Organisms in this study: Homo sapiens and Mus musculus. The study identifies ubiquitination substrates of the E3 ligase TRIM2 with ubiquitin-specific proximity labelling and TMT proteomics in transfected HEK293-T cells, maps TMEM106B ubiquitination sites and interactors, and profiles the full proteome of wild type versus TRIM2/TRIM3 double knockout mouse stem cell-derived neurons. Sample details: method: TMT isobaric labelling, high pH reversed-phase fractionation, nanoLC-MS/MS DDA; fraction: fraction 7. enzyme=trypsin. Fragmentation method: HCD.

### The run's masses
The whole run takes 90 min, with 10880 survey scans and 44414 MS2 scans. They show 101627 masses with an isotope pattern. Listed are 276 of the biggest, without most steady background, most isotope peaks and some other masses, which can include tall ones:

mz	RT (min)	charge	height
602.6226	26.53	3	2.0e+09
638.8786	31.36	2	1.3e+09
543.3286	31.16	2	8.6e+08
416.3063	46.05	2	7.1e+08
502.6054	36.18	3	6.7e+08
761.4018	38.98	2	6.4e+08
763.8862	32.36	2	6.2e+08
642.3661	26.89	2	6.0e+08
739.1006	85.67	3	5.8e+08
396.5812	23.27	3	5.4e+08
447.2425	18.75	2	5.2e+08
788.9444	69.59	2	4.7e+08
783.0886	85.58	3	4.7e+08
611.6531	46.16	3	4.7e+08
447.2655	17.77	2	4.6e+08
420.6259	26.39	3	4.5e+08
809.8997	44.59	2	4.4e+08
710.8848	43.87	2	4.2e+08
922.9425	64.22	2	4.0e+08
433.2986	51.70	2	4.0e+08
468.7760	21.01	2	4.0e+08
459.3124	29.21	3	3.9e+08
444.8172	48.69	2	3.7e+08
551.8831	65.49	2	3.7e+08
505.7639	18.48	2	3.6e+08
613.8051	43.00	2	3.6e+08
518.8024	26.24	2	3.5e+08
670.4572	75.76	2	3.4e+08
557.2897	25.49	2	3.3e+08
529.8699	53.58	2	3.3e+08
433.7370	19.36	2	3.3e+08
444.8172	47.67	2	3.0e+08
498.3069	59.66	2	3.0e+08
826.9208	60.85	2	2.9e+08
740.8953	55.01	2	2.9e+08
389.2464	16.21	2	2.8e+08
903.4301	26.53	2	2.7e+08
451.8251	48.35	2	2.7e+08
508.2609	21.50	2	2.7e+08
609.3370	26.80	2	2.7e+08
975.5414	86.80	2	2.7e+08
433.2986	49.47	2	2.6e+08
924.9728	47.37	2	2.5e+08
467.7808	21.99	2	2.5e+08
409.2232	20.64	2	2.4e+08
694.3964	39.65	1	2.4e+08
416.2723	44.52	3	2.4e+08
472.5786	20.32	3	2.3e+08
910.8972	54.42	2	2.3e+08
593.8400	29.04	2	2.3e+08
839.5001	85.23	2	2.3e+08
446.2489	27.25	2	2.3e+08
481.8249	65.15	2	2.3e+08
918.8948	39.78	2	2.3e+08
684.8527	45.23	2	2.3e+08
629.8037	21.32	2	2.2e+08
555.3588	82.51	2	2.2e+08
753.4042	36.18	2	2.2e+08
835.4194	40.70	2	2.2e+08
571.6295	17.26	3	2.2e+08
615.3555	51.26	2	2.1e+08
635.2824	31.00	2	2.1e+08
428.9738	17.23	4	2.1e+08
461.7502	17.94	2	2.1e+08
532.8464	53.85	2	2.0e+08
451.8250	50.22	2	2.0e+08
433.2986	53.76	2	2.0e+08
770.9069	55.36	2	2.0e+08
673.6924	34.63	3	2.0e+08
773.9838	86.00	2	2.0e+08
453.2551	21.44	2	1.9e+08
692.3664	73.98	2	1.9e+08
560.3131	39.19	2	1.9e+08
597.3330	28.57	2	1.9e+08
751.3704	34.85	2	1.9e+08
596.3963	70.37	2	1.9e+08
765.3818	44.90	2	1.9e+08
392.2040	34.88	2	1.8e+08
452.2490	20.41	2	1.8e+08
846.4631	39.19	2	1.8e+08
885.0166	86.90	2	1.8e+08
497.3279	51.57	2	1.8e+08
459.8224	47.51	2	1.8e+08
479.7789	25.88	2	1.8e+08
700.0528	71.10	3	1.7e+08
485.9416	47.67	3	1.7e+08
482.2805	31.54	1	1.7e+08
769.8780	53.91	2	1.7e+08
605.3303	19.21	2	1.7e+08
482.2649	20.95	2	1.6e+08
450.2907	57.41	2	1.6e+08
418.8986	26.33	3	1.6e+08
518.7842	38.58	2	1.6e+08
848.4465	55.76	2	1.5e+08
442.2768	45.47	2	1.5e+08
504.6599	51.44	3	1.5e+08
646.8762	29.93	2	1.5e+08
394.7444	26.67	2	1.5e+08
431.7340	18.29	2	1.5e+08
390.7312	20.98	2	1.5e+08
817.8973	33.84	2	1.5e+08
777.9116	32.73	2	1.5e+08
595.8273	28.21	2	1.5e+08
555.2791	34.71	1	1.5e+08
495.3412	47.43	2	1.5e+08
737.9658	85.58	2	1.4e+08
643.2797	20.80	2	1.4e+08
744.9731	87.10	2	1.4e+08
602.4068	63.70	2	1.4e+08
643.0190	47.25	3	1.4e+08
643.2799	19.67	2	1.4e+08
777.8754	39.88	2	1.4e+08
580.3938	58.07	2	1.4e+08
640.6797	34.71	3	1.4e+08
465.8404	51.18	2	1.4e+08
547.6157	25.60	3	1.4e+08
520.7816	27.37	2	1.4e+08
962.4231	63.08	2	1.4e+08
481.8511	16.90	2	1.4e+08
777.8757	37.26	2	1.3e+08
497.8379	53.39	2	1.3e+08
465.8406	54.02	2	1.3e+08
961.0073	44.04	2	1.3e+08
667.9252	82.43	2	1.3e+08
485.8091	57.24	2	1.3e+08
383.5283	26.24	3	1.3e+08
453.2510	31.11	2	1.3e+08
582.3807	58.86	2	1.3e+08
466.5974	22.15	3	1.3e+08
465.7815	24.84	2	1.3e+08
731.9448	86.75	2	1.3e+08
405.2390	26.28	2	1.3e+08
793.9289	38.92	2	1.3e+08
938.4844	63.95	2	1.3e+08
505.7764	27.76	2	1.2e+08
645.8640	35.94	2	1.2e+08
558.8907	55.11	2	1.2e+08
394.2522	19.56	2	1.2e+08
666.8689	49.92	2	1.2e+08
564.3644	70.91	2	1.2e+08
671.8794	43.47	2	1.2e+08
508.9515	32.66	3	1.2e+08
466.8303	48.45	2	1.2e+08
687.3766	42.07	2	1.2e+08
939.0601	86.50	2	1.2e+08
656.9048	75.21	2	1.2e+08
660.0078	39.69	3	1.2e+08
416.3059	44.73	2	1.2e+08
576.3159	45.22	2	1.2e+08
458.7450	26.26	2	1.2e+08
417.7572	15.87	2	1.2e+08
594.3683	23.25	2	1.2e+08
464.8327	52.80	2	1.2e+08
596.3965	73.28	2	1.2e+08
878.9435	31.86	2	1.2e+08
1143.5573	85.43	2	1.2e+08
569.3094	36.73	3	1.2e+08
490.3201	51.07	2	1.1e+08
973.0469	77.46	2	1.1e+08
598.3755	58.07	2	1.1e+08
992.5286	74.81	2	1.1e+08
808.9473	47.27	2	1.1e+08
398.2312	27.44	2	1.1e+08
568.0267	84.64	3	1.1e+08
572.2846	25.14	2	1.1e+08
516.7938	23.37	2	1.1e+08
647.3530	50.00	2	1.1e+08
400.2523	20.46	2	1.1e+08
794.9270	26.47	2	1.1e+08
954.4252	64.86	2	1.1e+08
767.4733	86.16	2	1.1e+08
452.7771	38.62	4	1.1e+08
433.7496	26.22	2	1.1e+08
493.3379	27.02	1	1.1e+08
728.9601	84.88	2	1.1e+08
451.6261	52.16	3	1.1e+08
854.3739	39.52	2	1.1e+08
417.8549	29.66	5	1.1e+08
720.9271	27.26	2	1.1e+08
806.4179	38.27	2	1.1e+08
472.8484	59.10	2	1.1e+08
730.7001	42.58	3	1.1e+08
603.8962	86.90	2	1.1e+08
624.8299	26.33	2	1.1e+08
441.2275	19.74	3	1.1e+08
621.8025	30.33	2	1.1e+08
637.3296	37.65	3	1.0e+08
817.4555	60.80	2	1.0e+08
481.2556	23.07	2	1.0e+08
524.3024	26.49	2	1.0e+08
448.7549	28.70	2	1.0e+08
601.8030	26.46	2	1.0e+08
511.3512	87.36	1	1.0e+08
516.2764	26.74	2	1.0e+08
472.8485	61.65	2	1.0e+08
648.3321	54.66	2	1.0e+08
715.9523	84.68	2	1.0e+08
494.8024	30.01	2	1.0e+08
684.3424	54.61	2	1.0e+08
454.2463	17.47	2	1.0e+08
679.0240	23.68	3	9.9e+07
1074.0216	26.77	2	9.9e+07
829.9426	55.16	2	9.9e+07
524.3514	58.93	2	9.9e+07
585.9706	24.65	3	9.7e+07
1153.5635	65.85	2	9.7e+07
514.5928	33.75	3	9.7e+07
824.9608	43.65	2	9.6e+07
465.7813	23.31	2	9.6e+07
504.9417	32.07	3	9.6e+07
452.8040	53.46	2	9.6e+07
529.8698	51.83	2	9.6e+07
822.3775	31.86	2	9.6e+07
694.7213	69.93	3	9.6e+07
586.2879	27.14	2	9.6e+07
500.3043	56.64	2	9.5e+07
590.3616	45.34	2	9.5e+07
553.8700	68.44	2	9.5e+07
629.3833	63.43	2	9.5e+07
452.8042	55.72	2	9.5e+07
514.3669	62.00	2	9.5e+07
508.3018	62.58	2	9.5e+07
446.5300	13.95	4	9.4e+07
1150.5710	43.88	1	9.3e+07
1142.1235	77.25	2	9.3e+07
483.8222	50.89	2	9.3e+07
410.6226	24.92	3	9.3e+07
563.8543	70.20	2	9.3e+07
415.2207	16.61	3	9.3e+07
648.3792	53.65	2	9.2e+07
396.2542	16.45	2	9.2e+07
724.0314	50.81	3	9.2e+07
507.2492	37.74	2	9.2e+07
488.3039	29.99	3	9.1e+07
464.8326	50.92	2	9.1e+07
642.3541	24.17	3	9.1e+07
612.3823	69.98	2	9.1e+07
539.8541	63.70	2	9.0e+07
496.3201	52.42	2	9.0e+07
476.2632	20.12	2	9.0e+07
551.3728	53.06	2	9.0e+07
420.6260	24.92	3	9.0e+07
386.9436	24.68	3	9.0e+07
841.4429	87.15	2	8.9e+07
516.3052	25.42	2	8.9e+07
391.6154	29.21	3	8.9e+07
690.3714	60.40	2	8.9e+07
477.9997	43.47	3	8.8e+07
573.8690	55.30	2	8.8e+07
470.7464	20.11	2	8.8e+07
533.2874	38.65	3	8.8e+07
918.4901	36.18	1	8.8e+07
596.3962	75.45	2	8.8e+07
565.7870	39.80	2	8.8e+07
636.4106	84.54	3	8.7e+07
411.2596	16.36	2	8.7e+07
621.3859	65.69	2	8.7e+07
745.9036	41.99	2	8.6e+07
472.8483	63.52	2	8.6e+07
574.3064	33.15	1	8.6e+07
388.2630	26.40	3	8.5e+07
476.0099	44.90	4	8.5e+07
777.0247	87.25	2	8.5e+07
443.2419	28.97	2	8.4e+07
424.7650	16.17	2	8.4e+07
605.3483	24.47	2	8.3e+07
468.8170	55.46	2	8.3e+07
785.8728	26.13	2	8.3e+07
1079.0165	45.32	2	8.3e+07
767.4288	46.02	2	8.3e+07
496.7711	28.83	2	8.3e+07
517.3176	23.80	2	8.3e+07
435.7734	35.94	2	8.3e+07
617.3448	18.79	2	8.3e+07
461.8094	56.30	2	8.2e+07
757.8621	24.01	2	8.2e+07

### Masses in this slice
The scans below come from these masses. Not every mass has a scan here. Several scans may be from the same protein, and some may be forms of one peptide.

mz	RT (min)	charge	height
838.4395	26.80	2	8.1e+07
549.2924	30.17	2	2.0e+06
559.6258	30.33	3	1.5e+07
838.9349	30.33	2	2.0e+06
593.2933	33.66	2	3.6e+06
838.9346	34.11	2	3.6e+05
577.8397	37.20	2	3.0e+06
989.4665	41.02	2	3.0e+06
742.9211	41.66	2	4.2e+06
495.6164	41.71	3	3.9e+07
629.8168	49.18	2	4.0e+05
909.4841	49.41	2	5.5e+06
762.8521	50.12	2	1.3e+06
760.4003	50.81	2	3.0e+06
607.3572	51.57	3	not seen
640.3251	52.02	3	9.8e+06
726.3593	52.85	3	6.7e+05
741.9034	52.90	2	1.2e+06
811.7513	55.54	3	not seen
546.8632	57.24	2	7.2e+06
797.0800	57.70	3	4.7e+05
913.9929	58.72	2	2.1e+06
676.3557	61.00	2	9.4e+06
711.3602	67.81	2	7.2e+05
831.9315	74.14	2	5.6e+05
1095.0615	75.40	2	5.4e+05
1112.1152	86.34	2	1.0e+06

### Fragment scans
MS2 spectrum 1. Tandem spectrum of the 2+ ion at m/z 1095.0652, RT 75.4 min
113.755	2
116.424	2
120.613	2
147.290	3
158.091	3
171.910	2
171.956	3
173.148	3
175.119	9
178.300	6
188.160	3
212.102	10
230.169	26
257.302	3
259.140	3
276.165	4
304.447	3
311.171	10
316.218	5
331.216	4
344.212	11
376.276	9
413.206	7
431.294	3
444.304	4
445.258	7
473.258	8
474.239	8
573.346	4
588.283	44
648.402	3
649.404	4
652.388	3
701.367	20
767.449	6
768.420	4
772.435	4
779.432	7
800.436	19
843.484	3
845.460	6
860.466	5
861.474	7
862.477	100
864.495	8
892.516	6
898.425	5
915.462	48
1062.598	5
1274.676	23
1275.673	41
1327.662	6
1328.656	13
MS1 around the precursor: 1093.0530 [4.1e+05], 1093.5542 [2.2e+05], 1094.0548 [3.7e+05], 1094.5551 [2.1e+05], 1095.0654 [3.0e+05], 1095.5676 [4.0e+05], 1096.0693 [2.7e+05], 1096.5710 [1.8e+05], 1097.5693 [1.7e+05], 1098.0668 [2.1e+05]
Annotation: 175.12 is y(1); 276.17 is y(2); 862.48 is y(7); 1274.68 is y(11); 344.21 is b(1); 473.26 is b(2); 588.28 is b(3); 701.37 is b(4); 800.44 is b(5); 915.46 is b(6); 1327.66 is b(10); 158.09 is y(1)-NH3; 259.14 is y(2)-NH3; 845.46 is y(7)-NH3; 316.22 is a(1); 445.26 is a(2); 212.10 is int. PN; 311.17 is int. PNV; 413.21 is int. DPSL; 230.17 is intact tag
Candidate: (tmt)-NEDLVDPSLDPNVYITR - 99%

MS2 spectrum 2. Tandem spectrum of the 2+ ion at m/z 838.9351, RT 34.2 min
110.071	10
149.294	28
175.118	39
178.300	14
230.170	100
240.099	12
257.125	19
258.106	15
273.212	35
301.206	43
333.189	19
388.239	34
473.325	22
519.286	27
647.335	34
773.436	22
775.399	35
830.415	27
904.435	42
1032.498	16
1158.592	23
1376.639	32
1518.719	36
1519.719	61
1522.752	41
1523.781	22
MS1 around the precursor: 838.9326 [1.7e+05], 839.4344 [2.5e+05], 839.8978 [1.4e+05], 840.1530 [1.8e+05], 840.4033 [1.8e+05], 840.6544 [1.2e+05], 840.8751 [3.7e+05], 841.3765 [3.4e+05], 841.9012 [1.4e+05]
Annotation: 175.12 is y(1); 333.19 is y(3); 773.44 is y(7); 1158.59 is y(10); 1376.64 is y(12); 301.21 is b(1); 388.24 is b(2); 519.29 is b(3); 647.34 is b(4); 775.40 is b(5); 904.44 is b(6); 1032.50 is b(7); 273.21 is a(1); 830.42 is precursor-NH3++; 257.13 is int. QQ; 258.11 is int. QQ(deam); 230.17 is intact tag
Candidate: (tmt)-ASMQQQ(deam)QQLASAR - 98%

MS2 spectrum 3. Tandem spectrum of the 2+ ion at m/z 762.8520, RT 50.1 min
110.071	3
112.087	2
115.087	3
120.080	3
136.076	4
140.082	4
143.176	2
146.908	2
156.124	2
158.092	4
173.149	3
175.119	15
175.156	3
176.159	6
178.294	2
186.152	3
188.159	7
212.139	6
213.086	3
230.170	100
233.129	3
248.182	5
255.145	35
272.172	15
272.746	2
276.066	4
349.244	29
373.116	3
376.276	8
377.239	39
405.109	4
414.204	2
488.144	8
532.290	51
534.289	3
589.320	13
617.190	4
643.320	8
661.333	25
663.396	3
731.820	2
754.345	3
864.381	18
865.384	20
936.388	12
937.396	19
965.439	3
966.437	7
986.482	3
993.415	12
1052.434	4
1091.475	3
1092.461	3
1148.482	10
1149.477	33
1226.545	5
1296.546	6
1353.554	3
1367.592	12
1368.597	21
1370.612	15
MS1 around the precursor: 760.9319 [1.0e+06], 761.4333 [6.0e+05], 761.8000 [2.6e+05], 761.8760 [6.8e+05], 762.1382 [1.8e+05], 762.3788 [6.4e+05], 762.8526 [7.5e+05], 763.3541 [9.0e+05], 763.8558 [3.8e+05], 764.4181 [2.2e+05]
Annotation: 175.12 is y(1); 272.17 is y(2); 532.29 is y(4); 661.33 is y(5); 936.39 is y(7); 1148.48 is y(9); 377.24 is b(1); 589.32 is b(3); 864.38 is b(5); 993.42 is b(6); 158.09 is y(1)-NH3; 255.15 is y(2)-NH3; 643.32 is y(5)-H2O; 349.24 is a(1); 754.35 is precursor-NH3++; 213.09 is int. PD; 276.07 is int. DC(cam); 373.12 is int. PDC(cam); 405.11 is int. C(cam)DE; 488.14 is int. PDC(cam)D; 617.19 is int. PDC(cam)DE; 112.09 is immonium R-NH3; 120.08 is immonium F; 136.08 is immonium Y; 230.17 is intact tag; 865.38 is b(5) isotope
Candidate: (tmt)-FPDC(cam)DEPYPR - 99%

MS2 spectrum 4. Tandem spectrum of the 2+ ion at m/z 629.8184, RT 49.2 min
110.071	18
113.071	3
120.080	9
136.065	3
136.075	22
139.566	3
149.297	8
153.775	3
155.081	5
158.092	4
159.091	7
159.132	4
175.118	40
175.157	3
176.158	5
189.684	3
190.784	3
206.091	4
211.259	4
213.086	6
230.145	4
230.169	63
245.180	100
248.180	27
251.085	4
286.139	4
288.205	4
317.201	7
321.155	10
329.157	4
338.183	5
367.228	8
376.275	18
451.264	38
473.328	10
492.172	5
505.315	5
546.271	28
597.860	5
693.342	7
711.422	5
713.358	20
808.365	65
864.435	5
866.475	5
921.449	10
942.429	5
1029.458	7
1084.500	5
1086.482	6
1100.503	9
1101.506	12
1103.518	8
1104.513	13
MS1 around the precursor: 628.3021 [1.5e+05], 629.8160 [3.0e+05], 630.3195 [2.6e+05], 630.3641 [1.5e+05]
Annotation: 175.12 is y(1); 338.18 is y(2); 451.26 is y(3); 713.36 is y(5); 942.43 is y(7); 317.20 is b(1); 546.27 is b(3); 693.34 is b(4); 808.37 is b(5); 921.45 is b(6); 158.09 is y(1)-NH3; 321.16 is y(2)-NH3; 492.17 is int. NDFD; 120.08 is immonium F; 136.08 is immonium Y; 230.17 is intact tag
Candidate: (tmt)-SNDFDIYR - 99%

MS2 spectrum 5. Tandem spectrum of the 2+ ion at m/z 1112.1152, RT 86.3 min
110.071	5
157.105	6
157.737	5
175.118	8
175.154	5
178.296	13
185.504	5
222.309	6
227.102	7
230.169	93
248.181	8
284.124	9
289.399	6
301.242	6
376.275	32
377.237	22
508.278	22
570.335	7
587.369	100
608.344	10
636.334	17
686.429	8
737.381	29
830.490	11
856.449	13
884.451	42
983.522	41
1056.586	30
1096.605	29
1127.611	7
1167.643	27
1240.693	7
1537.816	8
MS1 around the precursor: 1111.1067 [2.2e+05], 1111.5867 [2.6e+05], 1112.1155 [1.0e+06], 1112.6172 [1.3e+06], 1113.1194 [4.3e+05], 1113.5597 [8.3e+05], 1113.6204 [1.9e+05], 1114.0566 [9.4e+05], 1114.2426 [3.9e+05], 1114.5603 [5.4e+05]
Annotation: 376.28 is y(1); 587.37 is y(3); 686.43 is y(4); 830.49 is y(6); 1056.59 is y(8); 1127.61 is y(9); 1240.69 is y(10); 377.24 is b(1); 508.28 is b(2); 636.33 is b(3); 737.38 is b(4); 884.45 is b(5); 983.52 is b(6); 1096.61 is b(7); 1167.64 is b(8); 570.34 is y(3)-NH3; 608.34 is a(3); 227.10 is int. PE; 284.12 is int. PEG; 230.17 is intact tag
Candidate: (tmt)-FMQTFVLAPEGSVPNK(tmt) - 99%

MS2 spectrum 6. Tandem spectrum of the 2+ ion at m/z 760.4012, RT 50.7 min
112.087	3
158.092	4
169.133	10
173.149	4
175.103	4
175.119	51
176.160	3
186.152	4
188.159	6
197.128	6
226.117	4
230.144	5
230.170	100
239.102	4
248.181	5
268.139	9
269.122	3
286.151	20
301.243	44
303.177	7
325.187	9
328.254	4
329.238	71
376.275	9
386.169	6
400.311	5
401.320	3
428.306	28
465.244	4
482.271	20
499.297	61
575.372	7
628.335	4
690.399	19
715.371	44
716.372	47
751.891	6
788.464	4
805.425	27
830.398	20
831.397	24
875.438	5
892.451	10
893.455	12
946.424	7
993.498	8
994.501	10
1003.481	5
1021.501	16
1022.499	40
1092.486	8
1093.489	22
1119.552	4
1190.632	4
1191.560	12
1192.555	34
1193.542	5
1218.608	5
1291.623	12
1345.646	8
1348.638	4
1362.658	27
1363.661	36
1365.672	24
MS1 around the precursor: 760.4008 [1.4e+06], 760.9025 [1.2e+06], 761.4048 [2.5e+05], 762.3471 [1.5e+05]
Annotation: 175.12 is y(1); 303.18 is y(2); 499.30 is y(4); 628.34 is y(5); 715.37 is y(6); 830.40 is y(7); 1092.49 is y(9); 1191.56 is y(10); 329.24 is b(1); 428.31 is b(2); 575.37 is b(3); 690.40 is b(4); 805.43 is b(5); 892.45 is b(6); 1021.50 is b(7); 158.09 is y(1)-NH3; 286.15 is y(2)-NH3; 482.27 is y(4)-NH3; 1003.48 is b(7)-H2O; 301.24 is a(1); 400.31 is a(2); 751.89 is precursor-NH3++; 169.13 is int. PV-CO; 197.13 is int. PV; 325.19 is int. PVQ; 112.09 is immonium R-NH3; 230.17 is intact tag
Candidate: (tmt)-VVFDDSEPVQR - 99%

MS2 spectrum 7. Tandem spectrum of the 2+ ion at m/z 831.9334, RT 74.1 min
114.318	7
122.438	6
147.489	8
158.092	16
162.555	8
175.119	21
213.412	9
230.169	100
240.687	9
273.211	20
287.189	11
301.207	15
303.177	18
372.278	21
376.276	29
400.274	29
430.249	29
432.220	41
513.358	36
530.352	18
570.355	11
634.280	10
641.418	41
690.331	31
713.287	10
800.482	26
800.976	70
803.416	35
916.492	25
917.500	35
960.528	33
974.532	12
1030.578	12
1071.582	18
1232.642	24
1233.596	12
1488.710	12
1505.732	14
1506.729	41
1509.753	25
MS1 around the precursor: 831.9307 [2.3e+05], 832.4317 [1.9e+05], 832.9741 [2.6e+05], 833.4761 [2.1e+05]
Annotation: 175.12 is y(1); 303.18 is y(3); 432.22 is y(4); 634.28 is y(6); 301.21 is b(1); 430.25 is b(2); 690.33 is b(4); 803.42 is b(5); 916.49 is b(6); 158.09 is y(1)-NH3; 273.21 is a(1); 230.17 is intact tag
Candidate: (tmt)-AEMELLISDEAGR - 99%

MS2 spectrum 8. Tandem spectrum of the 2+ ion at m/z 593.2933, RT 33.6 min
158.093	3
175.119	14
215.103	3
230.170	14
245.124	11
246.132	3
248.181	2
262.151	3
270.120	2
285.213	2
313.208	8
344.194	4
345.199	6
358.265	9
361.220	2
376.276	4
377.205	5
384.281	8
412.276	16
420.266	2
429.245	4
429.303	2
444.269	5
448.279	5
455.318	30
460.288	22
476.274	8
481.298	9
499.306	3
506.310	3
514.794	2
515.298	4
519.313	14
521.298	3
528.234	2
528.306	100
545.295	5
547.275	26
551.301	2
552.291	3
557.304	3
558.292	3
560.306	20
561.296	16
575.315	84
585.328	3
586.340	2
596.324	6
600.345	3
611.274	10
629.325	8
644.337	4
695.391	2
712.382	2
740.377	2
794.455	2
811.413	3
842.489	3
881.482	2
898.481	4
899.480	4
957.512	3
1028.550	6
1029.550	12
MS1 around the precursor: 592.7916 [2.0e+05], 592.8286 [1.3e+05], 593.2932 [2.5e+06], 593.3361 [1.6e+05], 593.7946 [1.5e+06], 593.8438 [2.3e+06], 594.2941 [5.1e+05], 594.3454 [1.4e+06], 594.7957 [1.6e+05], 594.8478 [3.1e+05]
Annotation: 175.12 is y(1); 262.15 is y(2); 361.22 is y(3); 575.32 is y(5); 611.27 is b(3); 158.09 is y(1)-NH3; 245.12 is y(2)-NH3; 344.19 is y(3)-NH3; 557.30 is y(5)-H2O; 558.29 is y(5)-NH3; 230.17 is intact tag
Candidate: (tmt)-MVC(triox)DVVSR - 85% or anything else - 15%

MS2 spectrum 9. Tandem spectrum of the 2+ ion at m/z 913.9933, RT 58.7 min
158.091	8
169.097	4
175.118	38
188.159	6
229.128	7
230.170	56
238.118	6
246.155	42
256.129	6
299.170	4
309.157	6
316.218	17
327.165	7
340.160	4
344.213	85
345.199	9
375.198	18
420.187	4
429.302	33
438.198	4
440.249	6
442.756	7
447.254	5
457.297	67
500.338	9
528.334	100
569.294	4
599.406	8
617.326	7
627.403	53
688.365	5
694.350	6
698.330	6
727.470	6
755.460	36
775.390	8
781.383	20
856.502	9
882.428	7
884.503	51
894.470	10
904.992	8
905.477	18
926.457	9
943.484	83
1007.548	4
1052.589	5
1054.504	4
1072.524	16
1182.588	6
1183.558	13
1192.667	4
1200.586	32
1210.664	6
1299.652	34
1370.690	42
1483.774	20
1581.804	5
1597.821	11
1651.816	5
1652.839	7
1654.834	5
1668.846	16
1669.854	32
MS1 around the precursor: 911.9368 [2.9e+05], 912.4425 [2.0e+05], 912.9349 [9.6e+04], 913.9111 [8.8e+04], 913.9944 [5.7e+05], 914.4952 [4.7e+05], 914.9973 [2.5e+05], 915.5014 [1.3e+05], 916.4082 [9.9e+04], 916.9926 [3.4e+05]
Annotation: 175.12 is y(1); 246.16 is y(2); 375.20 is y(3); 617.33 is y(5); 688.37 is y(6); 775.39 is y(7); 943.48 is y(9); 1072.52 is y(10); 1200.59 is y(11); 1299.65 is y(12); 1370.69 is y(13); 1483.77 is y(14); 344.21 is b(1); 457.30 is b(2); 528.33 is b(3); 627.40 is b(4); 755.46 is b(5); 884.50 is b(6); 1052.59 is b(8); 1210.66 is b(10); 158.09 is y(1)-NH3; 229.13 is y(2)-NH3; 926.46 is y(9)-NH3; 1183.56 is y(11)-NH3; 316.22 is a(1); 429.30 is a(2); 500.34 is a(3); 599.41 is a(4); 727.47 is a(5); 904.99 is precursor-H2O++; 905.48 is precursor-NH3++; 169.10 is int. PA; 238.12 is int. PAS-H2O; 256.13 is int. PAS; 299.17 is int. AVQ; 327.17 is int. PASA; 440.25 is int. PASAL; 569.29 is int. PASALE; 230.17 is intact tag
Candidate: (tmt)-NLAVQEPASALEEAR - 99%

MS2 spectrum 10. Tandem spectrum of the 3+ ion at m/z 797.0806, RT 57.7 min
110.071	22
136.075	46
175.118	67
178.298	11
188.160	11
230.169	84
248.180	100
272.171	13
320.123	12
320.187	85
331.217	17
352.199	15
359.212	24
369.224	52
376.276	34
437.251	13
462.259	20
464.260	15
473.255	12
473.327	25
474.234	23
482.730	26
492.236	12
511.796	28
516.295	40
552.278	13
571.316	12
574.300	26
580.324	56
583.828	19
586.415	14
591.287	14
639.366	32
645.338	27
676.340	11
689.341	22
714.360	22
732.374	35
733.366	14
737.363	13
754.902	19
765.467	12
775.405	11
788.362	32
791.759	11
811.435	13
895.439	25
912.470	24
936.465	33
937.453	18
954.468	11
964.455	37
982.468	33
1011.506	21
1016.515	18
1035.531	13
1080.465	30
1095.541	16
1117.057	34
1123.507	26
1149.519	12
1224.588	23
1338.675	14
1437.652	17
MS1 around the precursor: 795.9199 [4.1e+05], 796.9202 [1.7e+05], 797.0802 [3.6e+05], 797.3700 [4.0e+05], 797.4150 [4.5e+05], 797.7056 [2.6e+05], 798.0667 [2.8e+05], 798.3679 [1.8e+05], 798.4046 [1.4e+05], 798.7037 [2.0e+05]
Annotation: 175.12 is y(1); 272.17 is y(2); 369.22 is y(3); 639.37 is y(6); 320.19 is y(6)++; 359.21 is b(1); 574.30 is b(3); 645.34 is b(4); 732.37 is b(5); 895.44 is b(6); 982.47 is b(7); 1095.54 is b(8); 1224.59 is b(9); 352.20 is y(3)-NH3; 737.36 is y(7)-NH3; 936.47 is y(9)-NH3; 1035.53 is y(10)-NH3; 714.36 is b(5)-H2O; 964.46 is b(7)-H2O; 331.22 is a(1); 954.47 is a(7); 136.08 is immonium Y; 230.17 is intact tag
Candidate: (tmt)-ESQASYSLELVAQDGGRPPR - 99%

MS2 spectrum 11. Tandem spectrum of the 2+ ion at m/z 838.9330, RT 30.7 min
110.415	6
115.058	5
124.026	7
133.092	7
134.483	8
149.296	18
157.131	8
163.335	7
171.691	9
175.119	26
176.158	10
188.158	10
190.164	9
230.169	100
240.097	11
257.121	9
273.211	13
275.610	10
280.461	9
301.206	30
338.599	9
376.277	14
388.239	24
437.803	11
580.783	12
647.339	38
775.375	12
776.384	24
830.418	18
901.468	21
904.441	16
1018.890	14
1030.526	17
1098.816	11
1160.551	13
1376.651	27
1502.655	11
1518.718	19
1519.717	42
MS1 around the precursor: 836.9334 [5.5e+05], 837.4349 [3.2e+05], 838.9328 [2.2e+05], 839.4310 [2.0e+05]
The same precursor as scan 2, but 4 min earlier. A modification may sit on another residue here, which would move the fragments between the two sites. Shared peaks include that scan's b(1), b(2), b(4), b(6), y(1) and y(12).
Annotation: 175.12 is y(1); 901.47 is y(8); 1030.53 is y(9); 1376.65 is y(12); 301.21 is b(1); 388.24 is b(2); 647.34 is b(4); 776.38 is b(5); 904.44 is b(6); 1160.55 is b(8); 273.21 is a(1); 830.42 is precursor-NH3++; 230.17 is intact tag
Candidate: (tmt)-ASMQQ(deam)QQQLASAR - 98%

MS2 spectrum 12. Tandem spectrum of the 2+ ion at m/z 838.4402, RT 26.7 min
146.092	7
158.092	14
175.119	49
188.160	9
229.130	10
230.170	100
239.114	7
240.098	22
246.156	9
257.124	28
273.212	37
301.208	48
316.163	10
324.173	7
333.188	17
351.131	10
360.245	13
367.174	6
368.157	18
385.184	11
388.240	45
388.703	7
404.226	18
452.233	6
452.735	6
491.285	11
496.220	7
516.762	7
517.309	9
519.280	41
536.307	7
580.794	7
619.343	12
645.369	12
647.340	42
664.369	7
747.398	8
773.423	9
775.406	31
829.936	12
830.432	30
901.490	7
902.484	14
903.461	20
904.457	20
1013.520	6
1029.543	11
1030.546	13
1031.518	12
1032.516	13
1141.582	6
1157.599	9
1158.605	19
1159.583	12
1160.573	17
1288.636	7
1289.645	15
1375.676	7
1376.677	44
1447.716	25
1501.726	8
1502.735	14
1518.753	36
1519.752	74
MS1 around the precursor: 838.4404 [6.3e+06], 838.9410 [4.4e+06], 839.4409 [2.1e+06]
Relative to scan 11, the neutral mass is about 0.99 Da lighter. The peaks in common include scan 11's b(1), b(2), b(4) and y(1). Moved by the same mass: scan 11's b(5) to 775.41, b(6) to 903.46, b(8) to 1159.58, y(9) to 1029.54, y(12) to 1375.68.
Annotation: 175.12 is y(1); 246.16 is y(2); 333.19 is y(3); 404.23 is y(4); 517.31 is y(5); 645.37 is y(6); 773.42 is y(7); 901.49 is y(8); 1029.54 is y(9); 1157.60 is y(10); 1288.64 is y(11); 1375.68 is y(12); 301.21 is b(1); 388.24 is b(2); 519.28 is b(3); 647.34 is b(4); 775.41 is b(5); 903.46 is b(6); 1031.52 is b(7); 1159.58 is b(8); 158.09 is y(1)-NH3; 229.13 is y(2)-NH3; 316.16 is y(3)-NH3; 273.21 is a(1); 360.25 is a(2); 491.29 is a(3); 619.34 is a(4); 747.40 is a(5); 829.94 is precursor-NH3++; 257.12 is int. QQ; 385.18 is int. QQQ; 230.17 is intact tag; 904.46 is b(6) isotope; 1030.55 is y(9) isotope; 1032.52 is b(7) isotope
Candidate: (tmt)-ASMQQQQQLASAR - 99%

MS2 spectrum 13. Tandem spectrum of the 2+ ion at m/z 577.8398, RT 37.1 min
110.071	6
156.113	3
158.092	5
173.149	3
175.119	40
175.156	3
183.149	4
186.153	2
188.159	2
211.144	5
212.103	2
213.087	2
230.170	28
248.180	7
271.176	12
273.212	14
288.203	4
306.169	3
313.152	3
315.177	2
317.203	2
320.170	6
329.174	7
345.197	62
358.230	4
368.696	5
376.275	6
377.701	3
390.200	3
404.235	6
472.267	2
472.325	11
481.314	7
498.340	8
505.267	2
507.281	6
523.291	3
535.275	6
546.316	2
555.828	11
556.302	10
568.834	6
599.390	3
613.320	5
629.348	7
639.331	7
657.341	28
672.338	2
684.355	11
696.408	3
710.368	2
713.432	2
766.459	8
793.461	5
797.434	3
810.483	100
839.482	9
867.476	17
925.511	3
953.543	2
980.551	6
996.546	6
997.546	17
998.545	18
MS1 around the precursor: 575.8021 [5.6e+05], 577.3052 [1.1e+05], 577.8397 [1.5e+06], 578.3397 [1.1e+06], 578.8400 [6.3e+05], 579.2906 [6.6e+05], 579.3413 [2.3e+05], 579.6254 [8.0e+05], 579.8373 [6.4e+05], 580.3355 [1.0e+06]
Annotation: 175.12 is y(1); 288.20 is y(2); 498.34 is y(4); 599.39 is y(5); 713.43 is y(6); 810.48 is y(7); 345.20 is b(1); 657.34 is b(4); 867.48 is b(6); 158.09 is y(1)-NH3; 271.18 is y(2)-NH3; 481.31 is y(4)-NH3; 696.41 is y(6)-NH3; 793.46 is y(7)-NH3; 639.33 is b(4)-H2O; 317.20 is a(1); 629.35 is a(4); 839.48 is a(6); 568.83 is precursor-H2O++; 183.15 is int. PI-CO; 211.14 is int. PI; 212.10 is int. PN; 313.15 is int. PNT; 523.29 is int. PNTPI; 230.17 is intact tag
Candidate: (tmt)-DPNTPIIR - 99%

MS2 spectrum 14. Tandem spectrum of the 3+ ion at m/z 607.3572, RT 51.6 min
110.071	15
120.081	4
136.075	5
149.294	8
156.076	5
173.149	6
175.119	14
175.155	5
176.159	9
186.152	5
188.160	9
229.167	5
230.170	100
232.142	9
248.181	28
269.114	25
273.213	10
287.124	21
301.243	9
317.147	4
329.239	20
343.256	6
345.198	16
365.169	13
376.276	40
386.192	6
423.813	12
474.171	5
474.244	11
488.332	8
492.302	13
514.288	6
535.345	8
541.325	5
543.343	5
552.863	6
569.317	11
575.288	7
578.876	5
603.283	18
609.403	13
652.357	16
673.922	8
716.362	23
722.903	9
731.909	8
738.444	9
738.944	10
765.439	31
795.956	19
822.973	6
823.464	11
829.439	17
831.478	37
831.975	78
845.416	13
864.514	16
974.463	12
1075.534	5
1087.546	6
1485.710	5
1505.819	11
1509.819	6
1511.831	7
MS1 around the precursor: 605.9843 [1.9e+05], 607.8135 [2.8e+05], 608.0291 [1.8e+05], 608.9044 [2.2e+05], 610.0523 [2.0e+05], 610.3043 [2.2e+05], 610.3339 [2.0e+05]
Annotation: 376.28 is y(1); 423.81 is y(3)++; 488.33 is y(4)++; 552.86 is y(5)++; 609.40 is y(6)++; 673.92 is y(7)++; 738.44 is y(8)++; 345.20 is b(1); 474.24 is b(2); 603.28 is b(3); 716.36 is b(4); 845.42 is b(5); 974.46 is b(6); 1087.55 is b(7); 722.90 is b(8)++; 575.29 is a(3); 230.17 is intact tag; 738.94 is y(8)++ isotope
Candidate: (tmt)-DEELEEIK(tmt)K(tmt) - 99%

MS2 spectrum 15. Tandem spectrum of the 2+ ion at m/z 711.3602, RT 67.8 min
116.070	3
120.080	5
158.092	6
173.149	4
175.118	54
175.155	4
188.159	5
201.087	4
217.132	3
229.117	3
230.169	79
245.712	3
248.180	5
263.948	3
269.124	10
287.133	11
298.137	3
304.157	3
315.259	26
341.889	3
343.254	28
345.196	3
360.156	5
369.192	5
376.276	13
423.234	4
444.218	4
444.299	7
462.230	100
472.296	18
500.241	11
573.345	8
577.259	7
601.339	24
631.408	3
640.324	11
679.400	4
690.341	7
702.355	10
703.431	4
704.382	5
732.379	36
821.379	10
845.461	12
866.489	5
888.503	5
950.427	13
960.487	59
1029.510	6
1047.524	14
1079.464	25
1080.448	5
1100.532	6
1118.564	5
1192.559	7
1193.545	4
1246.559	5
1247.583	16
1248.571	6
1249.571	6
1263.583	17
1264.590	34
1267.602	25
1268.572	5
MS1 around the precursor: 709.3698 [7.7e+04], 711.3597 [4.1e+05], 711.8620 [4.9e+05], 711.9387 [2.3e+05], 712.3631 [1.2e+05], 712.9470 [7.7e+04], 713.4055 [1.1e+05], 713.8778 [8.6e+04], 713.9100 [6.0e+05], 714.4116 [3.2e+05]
Annotation: 175.12 is y(1); 304.16 is y(2); 462.23 is y(4); 577.26 is y(5); 690.34 is y(6); 821.38 is y(7); 950.43 is y(8); 1079.46 is y(9); 343.25 is b(1); 472.30 is b(2); 601.34 is b(3); 732.38 is b(4); 845.46 is b(5); 960.49 is b(6); 1047.52 is b(7); 1118.56 is b(8); 158.09 is y(1)-NH3; 287.13 is y(2)-NH3; 444.22 is y(4)-H2O; 1029.51 is b(7)-H2O; 315.26 is a(1); 444.30 is a(2); 573.35 is a(3); 704.38 is a(4); 702.36 is precursor-H2O++; 201.09 is int. AE; 229.12 is int. LD; 360.16 is int. MLD; 230.17 is intact tag
Candidate: (tmt)-IEEMLDSAER - 99%

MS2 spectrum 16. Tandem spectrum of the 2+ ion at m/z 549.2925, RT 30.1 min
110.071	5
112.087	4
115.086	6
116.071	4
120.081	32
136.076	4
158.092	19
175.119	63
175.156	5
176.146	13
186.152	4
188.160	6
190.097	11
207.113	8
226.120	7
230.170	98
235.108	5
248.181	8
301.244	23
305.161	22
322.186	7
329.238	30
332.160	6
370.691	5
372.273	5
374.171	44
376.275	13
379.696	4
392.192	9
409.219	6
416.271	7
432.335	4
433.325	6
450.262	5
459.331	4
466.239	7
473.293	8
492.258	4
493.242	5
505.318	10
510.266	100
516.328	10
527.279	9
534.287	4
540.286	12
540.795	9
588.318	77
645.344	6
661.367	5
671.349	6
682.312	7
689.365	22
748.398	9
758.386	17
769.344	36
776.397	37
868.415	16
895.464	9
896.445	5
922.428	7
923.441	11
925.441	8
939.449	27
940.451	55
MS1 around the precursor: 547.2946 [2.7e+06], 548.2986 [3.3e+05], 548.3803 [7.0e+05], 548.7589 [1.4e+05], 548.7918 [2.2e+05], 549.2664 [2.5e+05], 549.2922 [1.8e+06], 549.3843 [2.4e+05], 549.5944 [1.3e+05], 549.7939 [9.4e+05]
Annotation: 175.12 is y(1); 322.19 is y(2); 409.22 is y(3); 510.27 is y(4); 682.31 is y(6); 769.34 is y(7); 329.24 is b(1); 416.27 is b(2); 473.29 is b(3); 588.32 is b(4); 689.37 is b(5); 776.40 is b(6); 158.09 is y(1)-NH3; 305.16 is y(2)-NH3; 392.19 is y(3)-NH3; 492.26 is y(4)-H2O; 493.24 is y(4)-NH3; 671.35 is b(5)-H2O; 758.39 is b(6)-H2O; 301.24 is a(1); 661.37 is a(5); 748.40 is a(6); 540.29 is precursor-H2O++; 207.11 is int. SF-CO; 235.11 is int. SF; 112.09 is immonium R-NH3; 120.08 is immonium F; 230.17 is intact tag
Candidate: (tmt)-VSGDTSFR - 99%

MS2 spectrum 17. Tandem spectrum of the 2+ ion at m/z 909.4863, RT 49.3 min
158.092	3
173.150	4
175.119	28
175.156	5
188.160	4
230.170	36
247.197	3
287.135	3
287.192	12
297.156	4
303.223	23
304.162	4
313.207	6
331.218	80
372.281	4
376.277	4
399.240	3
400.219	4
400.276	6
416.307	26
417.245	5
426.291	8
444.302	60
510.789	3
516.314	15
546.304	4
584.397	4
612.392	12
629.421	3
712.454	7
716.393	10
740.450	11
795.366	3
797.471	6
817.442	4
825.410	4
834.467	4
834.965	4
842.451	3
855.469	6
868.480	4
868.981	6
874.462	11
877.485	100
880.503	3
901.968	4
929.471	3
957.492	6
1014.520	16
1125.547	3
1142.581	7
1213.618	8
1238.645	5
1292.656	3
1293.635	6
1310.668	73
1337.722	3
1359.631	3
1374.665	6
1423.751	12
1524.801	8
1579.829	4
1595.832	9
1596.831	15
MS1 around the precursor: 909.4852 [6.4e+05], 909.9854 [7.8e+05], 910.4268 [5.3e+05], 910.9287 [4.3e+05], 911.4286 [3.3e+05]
Annotation: 175.12 is y(1); 304.16 is y(2); 417.25 is y(3); 516.31 is y(4); 716.39 is y(6); 817.44 is y(7); 874.46 is y(8); 1374.67 is y(13); 331.22 is b(1); 444.30 is b(2); 612.39 is b(4); 740.45 is b(5); 797.47 is b(6); 158.09 is y(1)-NH3; 287.14 is y(2)-NH3; 400.22 is y(3)-NH3; 1014.52 is y(10)-CH4SO; 1142.58 is y(11)-CH4SO; 1213.62 is y(12)-CH4SO; 1310.67 is y(13)-CH4SO; 1423.75 is y(14)-CH4SO; 426.29 is b(2)-H2O; 880.50 is b(7)-CH4SO; 1337.72 is b(12)-CH4SO; 303.22 is a(1); 416.31 is a(2); 584.40 is a(4); 712.45 is a(5); 877.49 is precursor-CH4SO++; 297.16 is int. PAQ; 230.17 is intact tag
Candidate: (tmt)-TLPAQGM(ox)GTAEVLER - 99%

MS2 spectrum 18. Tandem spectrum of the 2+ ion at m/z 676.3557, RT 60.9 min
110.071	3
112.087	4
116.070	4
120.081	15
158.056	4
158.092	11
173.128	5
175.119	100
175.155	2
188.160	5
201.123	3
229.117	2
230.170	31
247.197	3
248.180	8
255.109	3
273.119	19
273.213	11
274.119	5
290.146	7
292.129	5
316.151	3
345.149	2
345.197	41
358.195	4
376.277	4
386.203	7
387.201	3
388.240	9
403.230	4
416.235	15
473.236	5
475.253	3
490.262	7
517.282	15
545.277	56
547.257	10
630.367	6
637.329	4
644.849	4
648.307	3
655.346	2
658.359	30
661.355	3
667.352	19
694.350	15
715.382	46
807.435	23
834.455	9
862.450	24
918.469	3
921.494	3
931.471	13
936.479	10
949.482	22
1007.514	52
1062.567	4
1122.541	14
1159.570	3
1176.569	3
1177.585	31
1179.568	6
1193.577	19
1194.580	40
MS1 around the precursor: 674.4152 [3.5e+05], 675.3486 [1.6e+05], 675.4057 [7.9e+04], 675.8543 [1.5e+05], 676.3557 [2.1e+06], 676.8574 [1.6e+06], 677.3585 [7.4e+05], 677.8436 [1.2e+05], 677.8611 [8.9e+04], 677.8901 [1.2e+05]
Annotation: 175.12 is y(1); 290.15 is y(2); 403.23 is y(3); 490.26 is y(4); 637.33 is y(5); 694.35 is y(6); 807.44 is y(7); 936.48 is y(8); 1007.51 is y(9); 345.20 is b(1); 416.24 is b(2); 545.28 is b(3); 658.36 is b(4); 715.38 is b(5); 862.45 is b(6); 949.48 is b(7); 1062.57 is b(8); 1177.59 is b(9); 158.09 is y(1)-NH3; 273.12 is y(2)-NH3; 386.20 is y(3)-NH3; 473.24 is y(4)-NH3; 918.47 is y(8)-H2O; 931.47 is b(7)-H2O; 388.24 is a(2); 517.28 is a(3); 630.37 is a(4); 834.46 is a(6); 921.49 is a(7); 667.35 is precursor-H2O++; 173.13 is int. SL-CO; 201.12 is int. SL; 229.12 is int. LD; 274.12 is int. GFS-H2O; 292.13 is int. GFS; 316.15 is int. SLD; 112.09 is immonium R-NH3; 120.08 is immonium F; 230.17 is intact tag
Candidate: (tmt)-DAEIGFSLDR - 99%

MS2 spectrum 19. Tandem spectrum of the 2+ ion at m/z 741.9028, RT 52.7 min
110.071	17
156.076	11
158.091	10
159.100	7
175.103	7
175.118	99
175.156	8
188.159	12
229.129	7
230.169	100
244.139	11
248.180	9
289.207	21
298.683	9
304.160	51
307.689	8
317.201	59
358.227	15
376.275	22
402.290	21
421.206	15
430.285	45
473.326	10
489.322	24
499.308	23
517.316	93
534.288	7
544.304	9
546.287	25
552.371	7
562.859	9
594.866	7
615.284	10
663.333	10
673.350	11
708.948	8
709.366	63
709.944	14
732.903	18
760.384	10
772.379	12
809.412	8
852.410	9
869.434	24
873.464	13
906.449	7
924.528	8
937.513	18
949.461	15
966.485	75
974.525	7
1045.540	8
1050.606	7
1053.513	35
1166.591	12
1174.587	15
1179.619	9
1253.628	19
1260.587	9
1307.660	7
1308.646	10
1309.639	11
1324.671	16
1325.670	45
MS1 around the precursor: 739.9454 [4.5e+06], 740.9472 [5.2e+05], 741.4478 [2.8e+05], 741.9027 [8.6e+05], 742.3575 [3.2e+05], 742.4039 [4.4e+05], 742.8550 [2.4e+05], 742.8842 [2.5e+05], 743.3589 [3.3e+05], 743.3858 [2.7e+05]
Annotation: 175.12 is y(1); 304.16 is y(2); 546.29 is y(4); 772.38 is y(6); 869.43 is y(7); 966.49 is y(8); 1053.51 is y(9); 1166.59 is y(10); 317.20 is b(1); 430.29 is b(2); 517.32 is b(3); 937.51 is b(7); 1050.61 is b(8); 158.09 is y(1)-NH3; 852.41 is y(7)-NH3; 949.46 is y(8)-NH3; 499.31 is b(3)-H2O; 289.21 is a(1); 402.29 is a(2); 489.32 is a(3); 732.90 is precursor-H2O++; 421.21 is int. PPPE; 534.29 is int. PPPEL; 663.33 is int. PPPELE; 230.17 is intact tag
Candidate: (tmt)-SLSPPPELEER - 99%

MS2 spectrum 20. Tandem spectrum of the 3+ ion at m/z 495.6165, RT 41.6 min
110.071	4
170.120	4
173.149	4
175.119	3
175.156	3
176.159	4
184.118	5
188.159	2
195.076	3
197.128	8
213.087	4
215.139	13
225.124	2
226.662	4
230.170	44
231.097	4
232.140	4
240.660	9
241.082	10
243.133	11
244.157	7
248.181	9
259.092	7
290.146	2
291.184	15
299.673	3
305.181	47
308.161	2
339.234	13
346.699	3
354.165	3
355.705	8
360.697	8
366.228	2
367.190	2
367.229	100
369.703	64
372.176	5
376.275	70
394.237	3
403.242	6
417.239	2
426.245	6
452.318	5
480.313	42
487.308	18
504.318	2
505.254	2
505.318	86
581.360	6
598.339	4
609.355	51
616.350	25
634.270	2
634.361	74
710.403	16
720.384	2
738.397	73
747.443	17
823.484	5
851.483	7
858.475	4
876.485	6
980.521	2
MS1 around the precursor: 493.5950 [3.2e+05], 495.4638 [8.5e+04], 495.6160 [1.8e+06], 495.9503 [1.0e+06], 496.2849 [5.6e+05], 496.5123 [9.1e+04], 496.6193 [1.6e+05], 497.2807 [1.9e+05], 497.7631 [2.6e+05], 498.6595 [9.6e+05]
Annotation: 376.28 is y(1); 505.32 is y(2); 634.36 is y(3); 747.44 is y(4); 876.49 is y(5); 367.23 is b(1); 184.12 is b(1)++; 480.31 is b(2); 240.66 is b(2)++; 609.36 is b(3); 305.18 is b(3)++; 738.40 is b(4); 369.70 is b(4)++; 851.48 is b(5); 426.25 is b(5)++; 980.52 is b(6); 487.31 is y(2)-H2O; 244.16 is y(2)-H2O++; 616.35 is y(3)-H2O; 858.48 is y(5)-H2O; 720.38 is b(4)-H2O; 360.70 is b(4)-H2O++; 417.24 is b(5)-H2O++; 339.23 is a(1); 452.32 is a(2); 581.36 is a(3); 710.40 is a(4); 823.48 is a(5); 215.14 is int. LE-CO; 225.12 is int. LE-H2O; 231.10 is int. EE-CO; 241.08 is int. EE-H2O; 243.13 is int. LE; 259.09 is int. EE; 354.17 is int. LEE-H2O; 372.18 is int. LEE; 110.07 is immonium H; 230.17 is intact tag
Candidate: (tmt)-HLEELEEK(tmt) - 99%

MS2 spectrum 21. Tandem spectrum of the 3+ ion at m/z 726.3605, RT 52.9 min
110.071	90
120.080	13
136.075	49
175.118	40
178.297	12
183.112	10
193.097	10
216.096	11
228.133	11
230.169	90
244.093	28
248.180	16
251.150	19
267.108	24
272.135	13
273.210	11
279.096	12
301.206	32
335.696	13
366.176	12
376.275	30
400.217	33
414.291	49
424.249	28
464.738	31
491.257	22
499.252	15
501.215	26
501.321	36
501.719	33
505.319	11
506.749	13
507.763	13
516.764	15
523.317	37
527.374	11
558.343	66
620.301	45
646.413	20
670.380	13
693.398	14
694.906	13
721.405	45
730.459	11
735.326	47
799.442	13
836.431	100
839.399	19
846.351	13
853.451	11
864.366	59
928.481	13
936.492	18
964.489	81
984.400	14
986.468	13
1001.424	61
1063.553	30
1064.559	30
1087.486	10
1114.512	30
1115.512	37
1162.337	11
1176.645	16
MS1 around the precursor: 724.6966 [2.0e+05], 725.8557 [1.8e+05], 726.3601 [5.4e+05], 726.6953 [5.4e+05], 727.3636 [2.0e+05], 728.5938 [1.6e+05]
Annotation: 175.12 is y(1); 491.26 is y(4); 620.30 is y(5); 735.33 is y(6); 864.37 is y(7); 1001.42 is y(8); 501.22 is y(8)++; 1114.51 is y(9); 301.21 is b(1); 414.29 is b(2); 501.32 is b(3); 558.34 is b(4); 721.41 is b(5); 836.43 is b(6); 964.49 is b(7); 1063.55 is b(8); 1176.65 is b(9); 272.14 is y(2)-NH3; 846.35 is y(7)-H2O; 984.40 is y(8)-NH3; 273.21 is a(1); 936.49 is a(7); 216.10 is int. TN; 228.13 is int. QV; 244.09 is int. DQ; 251.15 is int. LH; 267.11 is int. HE; 279.10 is int. YD; 110.07 is immonium H; 136.08 is immonium Y; 230.17 is intact tag; 501.72 is y(8)++ isotope; 1064.56 is b(8) isotope; 1115.51 is y(9) isotope
Candidate: (tmt)-ALSGYDQVLHEDETTNR - 99%

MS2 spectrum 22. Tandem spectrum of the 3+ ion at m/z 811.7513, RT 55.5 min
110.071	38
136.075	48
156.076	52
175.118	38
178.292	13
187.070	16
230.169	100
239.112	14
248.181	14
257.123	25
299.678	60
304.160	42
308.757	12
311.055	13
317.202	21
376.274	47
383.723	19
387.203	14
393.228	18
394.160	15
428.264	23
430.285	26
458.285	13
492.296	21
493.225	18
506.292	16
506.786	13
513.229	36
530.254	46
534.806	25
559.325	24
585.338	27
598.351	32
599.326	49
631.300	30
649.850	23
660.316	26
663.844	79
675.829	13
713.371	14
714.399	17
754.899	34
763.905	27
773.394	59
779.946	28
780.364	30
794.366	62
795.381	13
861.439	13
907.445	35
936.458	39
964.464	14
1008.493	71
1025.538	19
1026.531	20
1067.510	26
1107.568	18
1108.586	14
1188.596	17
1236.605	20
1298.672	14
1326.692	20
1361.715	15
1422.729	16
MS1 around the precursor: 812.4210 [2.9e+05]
Annotation: 175.12 is y(1); 304.16 is y(2); 530.25 is y(4); 631.30 is y(5); 794.37 is y(6); 907.45 is y(7); 1008.49 is y(8); 1107.57 is y(9); 1236.61 is y(10); 598.35 is b(3); 299.68 is b(3)++; 506.29 is b(7)++; 534.81 is b(8)++; 599.33 is b(9)++; 1326.69 is b(10); 663.84 is b(10)++; 713.37 is b(11)++; 763.91 is b(12)++; 513.23 is y(4)-NH3; 257.12 is y(4)-NH3++; 383.72 is b(5)-H2O++; 754.90 is b(12)-H2O++; 187.07 is int. GE; 136.08 is immonium Y; 230.17 is intact tag
Candidate: (tmt)-RPDVSVQGEEVTLYTPEER - 99%

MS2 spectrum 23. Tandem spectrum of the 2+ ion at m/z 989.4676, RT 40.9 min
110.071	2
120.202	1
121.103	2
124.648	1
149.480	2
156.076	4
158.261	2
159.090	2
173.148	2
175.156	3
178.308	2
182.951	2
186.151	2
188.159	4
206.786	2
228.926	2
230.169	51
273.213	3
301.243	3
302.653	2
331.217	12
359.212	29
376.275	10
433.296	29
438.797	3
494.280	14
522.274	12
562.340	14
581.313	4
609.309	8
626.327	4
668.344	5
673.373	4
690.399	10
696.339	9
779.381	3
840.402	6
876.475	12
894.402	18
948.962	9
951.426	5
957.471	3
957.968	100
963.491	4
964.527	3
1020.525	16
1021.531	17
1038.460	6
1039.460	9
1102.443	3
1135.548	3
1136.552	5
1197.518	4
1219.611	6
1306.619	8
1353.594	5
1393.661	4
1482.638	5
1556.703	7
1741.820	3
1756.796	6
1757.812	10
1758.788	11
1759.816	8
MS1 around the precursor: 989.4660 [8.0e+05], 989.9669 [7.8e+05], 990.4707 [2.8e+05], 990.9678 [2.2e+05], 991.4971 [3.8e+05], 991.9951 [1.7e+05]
Annotation: 376.28 is y(1); 433.30 is y(2); 562.34 is y(3); 690.40 is y(4); 876.48 is y(5); 963.49 is y(6); 1020.53 is y(7); 1135.55 is y(8); 359.21 is b(1); 522.27 is b(2); 609.31 is b(3); 696.34 is b(4); 1102.44 is b(8); 673.37 is y(4)-NH3; 779.38 is b(5)-CH4SO; 894.40 is b(6)-CH4SO; 951.43 is b(7)-CH4SO; 1038.46 is b(8)-CH4SO; 331.22 is a(1); 494.28 is a(2); 581.31 is a(3); 668.34 is a(4); 957.47 is precursor-CH4SO++; 159.09 is immonium W; 230.17 is intact tag; 1021.53 is y(7) isotope
Candidate: (tmt)-EYSSM(ox)DGSWQEGK(tmt) - 99%

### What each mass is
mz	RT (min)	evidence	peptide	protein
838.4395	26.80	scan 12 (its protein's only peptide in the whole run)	(tmt)-ASMQQQQQLASAR	Chtop (rests on one peptide)
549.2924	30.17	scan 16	(tmt)-VSGDTSFR	Pcdh8
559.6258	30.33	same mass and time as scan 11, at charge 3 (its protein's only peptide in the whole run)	(tmt)-ASMQQ(deam)QQQLASAR	Chtop (rests on one peptide)
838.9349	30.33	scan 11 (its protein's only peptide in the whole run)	(tmt)-ASMQQ(deam)QQQLASAR	Chtop (rests on one peptide)
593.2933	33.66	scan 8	(tmt)-MVC(triox)DVVSR	Gnao1
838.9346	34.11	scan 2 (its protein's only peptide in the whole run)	(tmt)-ASMQQQ(deam)QQLASAR	Chtop (rests on one peptide)
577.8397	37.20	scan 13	(tmt)-DPNTPIIR	Fzd3
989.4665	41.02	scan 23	(tmt)-EYSSM(ox)DGSWQEGK(tmt)	Sgpl1
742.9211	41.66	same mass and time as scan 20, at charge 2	(tmt)-HLEELEEK(tmt)	G3bp2
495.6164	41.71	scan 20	(tmt)-HLEELEEK(tmt)	G3bp2
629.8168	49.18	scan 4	(tmt)-SNDFDIYR	Sgpl1
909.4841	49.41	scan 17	(tmt)-TLPAQGM(ox)GTAEVLER	Sgpl1
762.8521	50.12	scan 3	(tmt)-FPDC(cam)DEPYPR	Fzd3
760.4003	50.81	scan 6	(tmt)-VVFDDSEPVQR	G3bp2
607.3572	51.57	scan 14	(tmt)-DEELEEIK(tmt)K(tmt)	Chp1
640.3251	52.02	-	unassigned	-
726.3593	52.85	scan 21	(tmt)-ALSGYDQVLHEDETTNR	Gnao1
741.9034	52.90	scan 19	(tmt)-SLSPPPELEER	Tsc2
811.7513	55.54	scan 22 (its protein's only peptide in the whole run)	(tmt)-RPDVSVQGEEVTLYTPEER	Exosc9 (rests on one peptide)
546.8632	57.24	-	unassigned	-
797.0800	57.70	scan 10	(tmt)-ESQASYSLELVAQDGGRPPR	Pcdh8
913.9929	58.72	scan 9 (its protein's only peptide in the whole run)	(tmt)-NLAVQEPASALEEAR	Orc1 (rests on one peptide)
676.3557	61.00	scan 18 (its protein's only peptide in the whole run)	(tmt)-DAEIGFSLDR	Gpr107 (rests on one peptide)
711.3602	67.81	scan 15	(tmt)-IEEMLDSAER	Mre11
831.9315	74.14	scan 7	(tmt)-AEMELLISDEAGR	Usp20
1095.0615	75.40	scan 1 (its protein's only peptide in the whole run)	(tmt)-NEDLVDPSLDPNVYITR	Unc5a (rests on one peptide)
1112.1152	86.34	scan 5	(tmt)-FMQTFVLAPEGSVPNK(tmt)	G3bp2

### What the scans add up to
- Scans 3 and 13: 2 peptides of Frizzled-3 (Fzd3, Q61086). These scans cover residues 130-139 and 539-546 of its 666 residues.
- Scans 4, 17 and 23: 3 peptides of Sphingosine-1-phosphate lyase 1 (Sgpl1, Q8R0X7). These scans cover residues 115-129, 132-144 and 455-462 of its 568 residues.
- Scans 5, 6 and 20: 3 peptides of Ras GTPase-activating protein-binding protein 2 (G3bp2, P97379). These scans cover residues 108-123, 217-224 and 377-387 of its 482 residues.
- Scans 8 and 21: 2 peptides of Guanine nucleotide-binding protein G(o) subunit alpha (Gnao1, P18872). These scans cover residues 106-113 and 227-243 of its 354 residues.
- Scans 10 and 16: 2 peptides of Protocadherin-8 (Pcdh8, Q7TSK3). These scans cover residues 57-64 and 206-225 of its 1070 residues.